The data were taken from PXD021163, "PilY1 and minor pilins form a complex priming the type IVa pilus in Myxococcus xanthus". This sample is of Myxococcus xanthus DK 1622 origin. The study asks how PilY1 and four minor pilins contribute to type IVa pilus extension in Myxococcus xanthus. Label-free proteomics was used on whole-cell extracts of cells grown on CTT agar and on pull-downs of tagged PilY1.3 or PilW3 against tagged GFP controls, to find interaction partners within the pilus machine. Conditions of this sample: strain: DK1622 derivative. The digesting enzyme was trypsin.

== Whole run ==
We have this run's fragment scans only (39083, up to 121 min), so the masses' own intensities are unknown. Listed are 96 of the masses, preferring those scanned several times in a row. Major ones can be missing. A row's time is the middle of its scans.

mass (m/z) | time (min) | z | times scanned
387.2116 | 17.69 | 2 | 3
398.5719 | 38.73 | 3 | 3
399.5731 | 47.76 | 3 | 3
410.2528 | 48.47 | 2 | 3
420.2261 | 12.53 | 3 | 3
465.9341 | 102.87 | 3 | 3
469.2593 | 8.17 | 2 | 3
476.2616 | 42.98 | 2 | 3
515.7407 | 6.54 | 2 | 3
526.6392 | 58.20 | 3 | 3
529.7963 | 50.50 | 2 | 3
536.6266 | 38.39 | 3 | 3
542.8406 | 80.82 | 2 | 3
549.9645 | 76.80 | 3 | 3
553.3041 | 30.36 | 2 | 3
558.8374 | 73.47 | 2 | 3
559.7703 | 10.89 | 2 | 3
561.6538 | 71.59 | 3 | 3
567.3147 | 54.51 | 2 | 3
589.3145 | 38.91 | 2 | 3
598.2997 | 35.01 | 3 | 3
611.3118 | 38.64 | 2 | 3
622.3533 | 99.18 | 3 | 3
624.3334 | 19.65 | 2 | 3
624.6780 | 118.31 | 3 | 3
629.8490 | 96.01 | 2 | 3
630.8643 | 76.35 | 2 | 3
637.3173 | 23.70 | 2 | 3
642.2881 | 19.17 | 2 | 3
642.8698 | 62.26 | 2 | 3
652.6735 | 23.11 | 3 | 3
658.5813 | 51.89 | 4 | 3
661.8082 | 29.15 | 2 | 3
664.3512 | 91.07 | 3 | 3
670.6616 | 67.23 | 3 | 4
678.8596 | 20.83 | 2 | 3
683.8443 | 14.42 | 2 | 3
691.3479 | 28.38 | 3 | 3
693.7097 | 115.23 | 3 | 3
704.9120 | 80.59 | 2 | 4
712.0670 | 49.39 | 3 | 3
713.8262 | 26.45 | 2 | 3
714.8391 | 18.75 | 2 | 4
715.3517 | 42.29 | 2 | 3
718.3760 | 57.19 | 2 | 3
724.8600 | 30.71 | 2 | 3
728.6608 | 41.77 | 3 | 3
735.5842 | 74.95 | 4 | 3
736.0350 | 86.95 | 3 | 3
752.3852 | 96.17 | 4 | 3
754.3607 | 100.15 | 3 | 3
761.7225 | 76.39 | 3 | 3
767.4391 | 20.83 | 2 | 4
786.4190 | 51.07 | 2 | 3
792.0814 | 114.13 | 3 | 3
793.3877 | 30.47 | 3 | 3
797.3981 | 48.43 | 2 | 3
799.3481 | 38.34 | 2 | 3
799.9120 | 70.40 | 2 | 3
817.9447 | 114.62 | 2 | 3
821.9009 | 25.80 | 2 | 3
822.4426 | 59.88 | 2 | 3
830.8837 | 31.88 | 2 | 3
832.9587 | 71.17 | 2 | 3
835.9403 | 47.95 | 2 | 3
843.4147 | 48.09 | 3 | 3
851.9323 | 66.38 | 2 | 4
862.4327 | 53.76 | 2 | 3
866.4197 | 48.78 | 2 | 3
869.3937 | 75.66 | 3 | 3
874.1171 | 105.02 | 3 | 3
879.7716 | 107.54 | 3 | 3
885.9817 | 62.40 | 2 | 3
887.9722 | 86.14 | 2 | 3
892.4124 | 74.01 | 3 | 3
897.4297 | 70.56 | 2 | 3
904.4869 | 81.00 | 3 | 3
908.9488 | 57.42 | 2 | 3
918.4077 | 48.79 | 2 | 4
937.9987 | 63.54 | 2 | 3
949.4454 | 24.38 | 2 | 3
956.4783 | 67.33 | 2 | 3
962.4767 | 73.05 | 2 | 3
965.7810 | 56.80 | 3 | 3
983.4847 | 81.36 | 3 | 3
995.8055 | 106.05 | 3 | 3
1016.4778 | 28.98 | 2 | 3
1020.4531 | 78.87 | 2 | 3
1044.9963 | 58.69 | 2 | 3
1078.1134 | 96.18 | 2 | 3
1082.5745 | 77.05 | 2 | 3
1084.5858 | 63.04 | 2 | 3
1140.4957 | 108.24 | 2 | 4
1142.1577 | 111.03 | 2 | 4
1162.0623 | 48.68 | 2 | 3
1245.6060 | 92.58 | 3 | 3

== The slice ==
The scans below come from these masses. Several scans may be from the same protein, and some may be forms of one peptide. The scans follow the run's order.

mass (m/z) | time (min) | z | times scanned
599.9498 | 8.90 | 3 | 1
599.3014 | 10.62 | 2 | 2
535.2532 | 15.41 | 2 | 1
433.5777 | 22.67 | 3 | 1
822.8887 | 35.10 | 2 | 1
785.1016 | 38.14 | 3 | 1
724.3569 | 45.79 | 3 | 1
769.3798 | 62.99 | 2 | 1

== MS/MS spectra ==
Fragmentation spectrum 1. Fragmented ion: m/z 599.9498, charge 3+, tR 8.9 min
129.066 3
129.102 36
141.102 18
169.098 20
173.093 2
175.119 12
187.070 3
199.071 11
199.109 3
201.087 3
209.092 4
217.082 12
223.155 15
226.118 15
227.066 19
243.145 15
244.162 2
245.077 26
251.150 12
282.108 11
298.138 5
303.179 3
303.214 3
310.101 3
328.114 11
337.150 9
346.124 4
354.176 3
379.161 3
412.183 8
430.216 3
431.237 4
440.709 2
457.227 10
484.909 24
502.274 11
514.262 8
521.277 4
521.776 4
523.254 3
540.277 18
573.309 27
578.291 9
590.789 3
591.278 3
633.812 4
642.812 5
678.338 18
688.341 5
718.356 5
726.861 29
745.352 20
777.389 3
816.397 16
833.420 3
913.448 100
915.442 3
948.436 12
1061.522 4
Putative peptide: EDTPAENKPAGDAAQQR
Confidence: 0.99
From: TonB family protein (MXAN_1919, Q1DB10)
Fragment ions: 913.448 [y9], 726.861 [y14++], 573.309 [y5], 245.077 [b2], 484.909 [y14+++], 169.098 [int(PA)], 745.352 [y7], 227.066 [b2-H2O], 678.338 [y13++], 540.277 [int(PAENK)], 141.102 [int(PA-CO)], 816.397 [y8], 226.118 [int(PAG)], 243.145 [int(NK)], 175.119 [y1], 217.082 [a2], 502.274 [y4], 328.114 [b3-H2O], 457.227 [y9++], 578.291 [y11++], 412.183 [int(PAEN)], 298.138 [int(PAE)], 642.812 [y12++], 718.356 [y14-NH3++], 688.341 [y6], 346.124 [b3], 633.812 [y12-H2O++], 431.237 [y3], 521.776 [y10++ iso1], 521.277 [y10++], 199.109 [int(TP)], 303.179 [y2], 777.389 [y15++], 201.087 [int(AE)], 187.070 [int(DA)], 129.066 [int(AG)], 173.093 [int(AE-CO)]

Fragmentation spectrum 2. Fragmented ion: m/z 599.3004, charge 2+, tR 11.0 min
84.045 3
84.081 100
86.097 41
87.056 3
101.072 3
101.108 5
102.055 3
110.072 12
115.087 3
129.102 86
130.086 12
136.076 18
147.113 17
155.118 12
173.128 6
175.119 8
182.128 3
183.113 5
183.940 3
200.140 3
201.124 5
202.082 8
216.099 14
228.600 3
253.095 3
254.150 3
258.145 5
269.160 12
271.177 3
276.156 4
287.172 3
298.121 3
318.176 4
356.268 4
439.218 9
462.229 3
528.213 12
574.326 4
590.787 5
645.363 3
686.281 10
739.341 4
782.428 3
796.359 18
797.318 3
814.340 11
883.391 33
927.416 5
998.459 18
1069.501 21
Putative peptide: KAAIQSC[Carbamidomethyl]YEK
Confidence: 0.99
From: TonB family protein (MXAN_1919, Q1DB10)
Fragment ions: 84.081 [imm. K-NH3], 129.102 [y1-H2O], 86.097 [imm. L/I], 1069.501 [y9], 998.459 [y8], 136.076 [imm. Y], 147.113 [y1], 130.086 [y1-NH3], 814.340 [y6], 686.281 [y5], 439.218 [y3], 258.145 [y2-H2O], 101.108 [a1], 183.113 [b2-NH3], 590.787 [prec-NH3++], 927.416 [y7], 276.156 [y2], 797.318 [y6-NH3], 271.177 [b3], 200.140 [b2], 101.072 [imm. Q], 254.150 [b3-NH3], 102.055 [imm. E], 182.128 [b2-H2O], 84.045 [imm. E-H2O]
Another precursor seems to contribute: GGSISGGGYGSGGGK (2+), giving 202.082 [b3], 318.176 [y4], 462.229 [y6], 739.341 [y9], 796.359 [y10], 883.391 [y11]

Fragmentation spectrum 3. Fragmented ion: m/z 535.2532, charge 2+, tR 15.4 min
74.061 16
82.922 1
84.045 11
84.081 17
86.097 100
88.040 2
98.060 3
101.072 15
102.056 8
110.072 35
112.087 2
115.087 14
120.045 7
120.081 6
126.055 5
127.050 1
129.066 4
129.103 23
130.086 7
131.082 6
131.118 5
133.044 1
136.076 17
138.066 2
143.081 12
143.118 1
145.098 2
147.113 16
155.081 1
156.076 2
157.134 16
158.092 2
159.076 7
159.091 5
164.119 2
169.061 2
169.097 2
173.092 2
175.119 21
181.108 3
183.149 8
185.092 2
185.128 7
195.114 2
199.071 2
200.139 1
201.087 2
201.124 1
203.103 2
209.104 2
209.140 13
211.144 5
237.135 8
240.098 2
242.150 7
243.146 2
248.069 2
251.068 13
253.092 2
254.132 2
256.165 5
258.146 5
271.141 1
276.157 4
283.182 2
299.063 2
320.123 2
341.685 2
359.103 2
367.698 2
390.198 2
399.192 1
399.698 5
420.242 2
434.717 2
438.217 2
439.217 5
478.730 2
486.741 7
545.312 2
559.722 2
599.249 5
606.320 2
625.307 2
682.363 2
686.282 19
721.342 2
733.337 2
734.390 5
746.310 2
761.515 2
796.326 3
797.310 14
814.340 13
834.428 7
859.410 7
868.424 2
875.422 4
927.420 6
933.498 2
Compared with scan 2, the neutral mass is about 128.09 Da lighter. Shared peaks include that scan's y1, y2, y3, y5, y6 and y7. Shifted by that mass: scan 2's b3 to 143.081 (b2 here).
Putative peptide: AAIQSC[Carbamidomethyl]YEK
Confidence: 0.99
From: TonB family protein (MXAN_1919, Q1DB10)
Fragment ions: 86.097 [imm. L/I], 129.103 [y1-H2O], 686.282 [y5], 84.081 [imm. K-NH3], 136.076 [imm. Y], 147.113 [y1], 101.072 [imm. Q], 797.310 [y6-NH3], 115.087 [a2], 814.340 [y6], 143.081 [b2], 84.045 [imm. E-H2O], 102.056 [imm. E], 130.086 [y1-NH3], 927.420 [y7], 256.165 [b3], 258.146 [y2-H2O], 599.249 [y4], 439.217 [y3], 276.157 [y2], 796.326 [y6-H2O], 133.044 [imm. C(cam)]

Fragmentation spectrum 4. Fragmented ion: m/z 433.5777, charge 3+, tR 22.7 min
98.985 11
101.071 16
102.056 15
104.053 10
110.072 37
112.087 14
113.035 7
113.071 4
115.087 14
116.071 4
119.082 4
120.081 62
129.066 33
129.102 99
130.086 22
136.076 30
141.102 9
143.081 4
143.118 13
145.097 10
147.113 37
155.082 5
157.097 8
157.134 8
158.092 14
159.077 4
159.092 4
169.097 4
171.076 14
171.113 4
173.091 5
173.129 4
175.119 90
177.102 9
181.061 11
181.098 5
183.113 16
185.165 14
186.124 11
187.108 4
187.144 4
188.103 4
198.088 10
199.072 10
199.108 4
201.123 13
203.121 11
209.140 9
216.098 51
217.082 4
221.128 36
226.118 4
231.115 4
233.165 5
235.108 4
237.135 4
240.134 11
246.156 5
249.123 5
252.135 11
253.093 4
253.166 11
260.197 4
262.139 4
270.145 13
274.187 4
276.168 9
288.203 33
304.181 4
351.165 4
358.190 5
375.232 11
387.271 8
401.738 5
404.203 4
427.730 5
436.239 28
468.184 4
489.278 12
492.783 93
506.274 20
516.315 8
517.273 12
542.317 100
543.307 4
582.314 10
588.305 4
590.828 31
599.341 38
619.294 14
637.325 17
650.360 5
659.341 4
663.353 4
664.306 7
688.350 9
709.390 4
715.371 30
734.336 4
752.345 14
Putative peptide: TNVLRPENVTR
Confidence: 0.99
From: Acetyltransferase, GNAT family (MXAN_5385, Q1D1E1)
Fragment ions: 542.317 [y9++], 492.783 [y8++], 175.119 [y1], 216.098 [b2], 599.341 [y10++], 590.828 [y10-NH3++], 715.371 [y6], 436.239 [y7++], 102.056 [imm. E], 158.092 [y1-NH3], 112.087 [imm. R-NH3], 489.278 [y4], 375.232 [y3], 198.088 [b2-H2O], 199.072 [b2-NH3], 276.168 [y2], 358.190 [y6++], 427.730 [y7-NH3++], 188.103 [a2]

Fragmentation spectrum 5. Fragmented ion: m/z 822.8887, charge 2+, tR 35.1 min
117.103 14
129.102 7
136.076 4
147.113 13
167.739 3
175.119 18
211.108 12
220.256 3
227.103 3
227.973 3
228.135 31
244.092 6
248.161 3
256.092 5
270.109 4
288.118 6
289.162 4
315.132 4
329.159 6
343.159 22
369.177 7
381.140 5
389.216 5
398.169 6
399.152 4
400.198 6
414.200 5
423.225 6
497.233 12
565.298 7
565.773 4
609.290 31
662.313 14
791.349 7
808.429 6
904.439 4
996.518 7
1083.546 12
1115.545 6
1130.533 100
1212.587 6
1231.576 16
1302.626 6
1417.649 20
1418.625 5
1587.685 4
Putative peptide: VQDATPEIESADVDR
Confidence: 0.99
From: TonB family protein (MXAN_1919, Q1DB10)
Fragment ions: 1130.533 [y10], 228.135 [b2], 343.159 [b3], 1417.649 [y13], 175.119 [y1], 1231.576 [y11], 662.313 [y6], 497.233 [b5-H2O], 211.108 [b2-NH3], 791.349 [y7], 1302.626 [y12], 288.118 [int(DAT)], 244.092 [int(QD)], 414.200 [b4], 389.216 [y3], 270.109 [int(DAT-H2O)], 904.439 [y8], 565.773 [y10++], 315.132 [int(QDA)], 227.103 [int(PE)]

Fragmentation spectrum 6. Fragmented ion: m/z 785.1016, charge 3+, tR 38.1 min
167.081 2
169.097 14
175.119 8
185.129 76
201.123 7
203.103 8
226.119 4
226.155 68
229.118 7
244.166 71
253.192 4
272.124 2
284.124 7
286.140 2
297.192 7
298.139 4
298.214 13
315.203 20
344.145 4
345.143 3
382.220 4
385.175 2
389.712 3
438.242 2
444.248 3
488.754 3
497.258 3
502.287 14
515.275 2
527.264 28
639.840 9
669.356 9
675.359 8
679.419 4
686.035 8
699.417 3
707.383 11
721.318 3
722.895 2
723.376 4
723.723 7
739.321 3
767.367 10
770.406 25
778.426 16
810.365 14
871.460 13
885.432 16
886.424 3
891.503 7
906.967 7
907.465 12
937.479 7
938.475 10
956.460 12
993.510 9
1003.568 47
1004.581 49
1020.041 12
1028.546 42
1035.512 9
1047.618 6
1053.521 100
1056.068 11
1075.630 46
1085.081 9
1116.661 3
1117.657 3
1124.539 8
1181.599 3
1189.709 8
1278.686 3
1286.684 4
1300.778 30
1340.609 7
Putative peptide: AIIPQRPVEAPKPADTGPAEAPK
Confidence: 0.99
From: TonB family protein (MXAN_1919, Q1DB10)
Fragment ions: 1053.521 [y11], 185.129 [b2], 244.166 [y2], 226.155 [y2-H2O], 1004.581 [b9], 1075.630 [b10], 1028.546 [y20++], 1300.778 [b12], 527.264 [y11++], 770.406 [y8], 315.203 [y3], 885.432 [y9], 169.097 [int(AP)], 298.214 [b3], 1020.041 [b20++], 907.465 [y18-NH3++], 956.460 [y10], 707.383 [int(PQRPVE)], 938.475 [y10-H2O], 1085.081 [y21++], 669.356 [y7], 1035.512 [y11-H2O], 639.840 [y13++], 686.035 [y20+++], 675.359 [y14++], 284.124 [int(PAD)], 297.192 [y3-H2O], 201.123 [int(VE-CO)], 229.118 [int(VE)], 723.723 [y21+++], 226.119 [int(PQ)], 679.419 [b6], 298.139 [int(EAP)], 382.220 [int(PQR)], 1181.599 [y12], 699.417 [b13++], 1278.686 [y13], 345.143 [int(ADTG)], 444.248 [y4], 515.275 [y5], 272.124 [int(AEA)]

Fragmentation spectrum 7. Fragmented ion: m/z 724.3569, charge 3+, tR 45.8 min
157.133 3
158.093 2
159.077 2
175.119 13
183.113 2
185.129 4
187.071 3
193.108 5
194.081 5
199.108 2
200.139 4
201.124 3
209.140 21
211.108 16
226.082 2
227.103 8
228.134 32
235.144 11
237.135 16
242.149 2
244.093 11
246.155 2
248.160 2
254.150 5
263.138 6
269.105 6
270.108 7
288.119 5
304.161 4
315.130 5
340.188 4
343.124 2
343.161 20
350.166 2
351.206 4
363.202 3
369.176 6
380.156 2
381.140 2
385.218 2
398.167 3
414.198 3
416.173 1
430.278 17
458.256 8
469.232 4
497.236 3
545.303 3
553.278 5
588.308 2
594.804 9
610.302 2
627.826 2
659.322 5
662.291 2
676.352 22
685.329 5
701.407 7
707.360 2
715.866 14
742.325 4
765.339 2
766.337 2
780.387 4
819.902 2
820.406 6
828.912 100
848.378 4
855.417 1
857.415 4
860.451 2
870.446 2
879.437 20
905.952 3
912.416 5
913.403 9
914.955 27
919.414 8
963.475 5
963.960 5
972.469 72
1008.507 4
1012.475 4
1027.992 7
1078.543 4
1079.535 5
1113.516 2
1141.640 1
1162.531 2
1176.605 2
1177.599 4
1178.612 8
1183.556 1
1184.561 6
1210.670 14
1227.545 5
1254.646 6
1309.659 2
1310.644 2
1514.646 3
Compared with scan 5, the neutral mass is about 526.29 Da heavier. Shared peaks include scan 5's b2, b3, b4 and y1. Shifted by that mass, divided by the ion's charge: that scan's y10++ to 828.912 (y15++ here).
Putative peptide: VQDATPEIESADVDRDALAR
Confidence: 0.99
From: TonB family protein (MXAN_1919, Q1DB10)
Fragment ions: 828.912 [y15++], 972.469 [y18++], 228.134 [b2], 914.955 [y17++], 879.437 [y16++], 343.161 [b3], 430.278 [y4], 211.108 [b2-NH3], 715.866 [y13++], 175.119 [y1], 244.093 [int(QD)], 594.804 [y11++], 227.103 [int(PE)], 458.256 [y8++], 270.108 [int(DAT-H2O)], 701.407 [y6], 1027.992 [y19-NH3++], 820.406 [y15-NH3++], 659.322 [y12++], 963.960 [y18-NH3++], 315.130 [int(QDA)], 288.119 [int(DAT)], 185.129 [int(AL)], 200.139 [a2], 340.188 [int(PEI)], 469.232 [int(PEIE)], 780.387 [y14++], 351.206 [y6++], 497.236 [b5-H2O], 187.071 [int(DA)], 414.198 [b4], 545.303 [y5], 905.952 [y17-H2O++], 157.133 [int(AL-CO)], 159.077 [int(SA)], 610.302 [y17+++], 819.902 [y15-H2O++], 199.108 [int(TP)], 158.093 [y1-NH3], 246.155 [y2]

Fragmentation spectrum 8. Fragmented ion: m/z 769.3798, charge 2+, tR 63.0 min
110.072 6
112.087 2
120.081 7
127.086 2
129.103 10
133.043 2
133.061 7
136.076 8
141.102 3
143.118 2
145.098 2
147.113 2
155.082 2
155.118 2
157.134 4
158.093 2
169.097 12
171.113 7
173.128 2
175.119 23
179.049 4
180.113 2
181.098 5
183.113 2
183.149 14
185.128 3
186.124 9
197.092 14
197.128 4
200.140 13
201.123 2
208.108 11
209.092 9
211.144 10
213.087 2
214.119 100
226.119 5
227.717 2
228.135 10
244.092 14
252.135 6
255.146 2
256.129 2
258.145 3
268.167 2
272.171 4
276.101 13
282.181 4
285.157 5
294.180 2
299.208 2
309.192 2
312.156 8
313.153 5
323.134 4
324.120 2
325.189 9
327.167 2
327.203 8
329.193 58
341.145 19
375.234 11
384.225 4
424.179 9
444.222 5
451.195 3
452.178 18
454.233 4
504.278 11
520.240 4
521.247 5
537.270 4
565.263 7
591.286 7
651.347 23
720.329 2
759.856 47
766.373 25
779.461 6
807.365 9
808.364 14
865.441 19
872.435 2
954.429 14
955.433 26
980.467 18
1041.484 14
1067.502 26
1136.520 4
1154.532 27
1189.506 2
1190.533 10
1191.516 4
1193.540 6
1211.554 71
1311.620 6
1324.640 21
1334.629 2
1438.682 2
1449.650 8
Putative peptide: VNLGSSDVDFESLR
Confidence: 0.99
From: TonB family protein (MXAN_1919, Q1DB10)
Fragment ions: 214.119 [b2], 1211.554 [y11], 1154.532 [y10], 1067.502 [y9], 766.373 [y6], 175.119 [y1], 651.347 [y5], 1324.640 [y12], 865.441 [y7], 980.467 [y8], 197.092 [b2-NH3], 200.140 [int(NL-CO)], 504.278 [y4], 375.234 [y3], 228.135 [int(NL)], 186.124 [a2], 327.203 [b3], 120.081 [imm. F], 171.113 [int(LG)], 1193.540 [y11-H2O], 285.157 [int(NLG)], 454.233 [b5-NH3], 1136.520 [y10-H2O], 384.225 [b4], 258.145 [int(LGS)], 201.123 [int(SL)], 112.087 [imm. R-NH3], 173.128 [int(SL-CO)], 1438.682 [y13], 309.192 [b3-H2O], 158.093 [y1-NH3], 299.208 [a3], 183.113 [int(SL-H2O)], 143.118 [int(LG-CO)]
Another precursor seems to contribute: QPDQIFSEFDGPR (2+), giving 226.119 [b2], 272.171 [y2], 329.193 [y3], 341.145 [b3], 444.222 [y4], 591.286 [y5], 720.329 [y6], 807.365 [y7], 954.429 [y8]

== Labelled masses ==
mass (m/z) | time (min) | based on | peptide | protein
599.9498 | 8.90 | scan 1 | EDTPAENKPAGDAAQQR | TonB family protein (Q1DB10)
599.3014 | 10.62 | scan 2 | KAAIQSC[Carbamidomethyl]YEK | TonB family protein (Q1DB10)
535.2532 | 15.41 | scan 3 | AAIQSC[Carbamidomethyl]YEK | TonB family protein (Q1DB10)
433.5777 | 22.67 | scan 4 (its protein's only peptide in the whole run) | TNVLRPENVTR | Acetyltransferase, GNAT family (Q1D1E1) (rests on one peptide)
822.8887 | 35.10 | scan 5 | VQDATPEIESADVDR | TonB family protein (Q1DB10)
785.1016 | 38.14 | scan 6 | AIIPQRPVEAPKPADTGPAEAPK | TonB family protein (Q1DB10)
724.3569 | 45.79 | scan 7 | VQDATPEIESADVDRDALAR | TonB family protein (Q1DB10)
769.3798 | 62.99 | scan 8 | VNLGSSDVDFESLR | TonB family protein (Q1DB10)

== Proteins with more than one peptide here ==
- Scans 1, 2, 3, 5, 6, 7 and 8: 7 peptides of TonB family protein (MXAN_1919, Q1DB10). These scans cover residues 75-88, 192-214, 224-240, 341-360 and 366-375 of its 447 residues.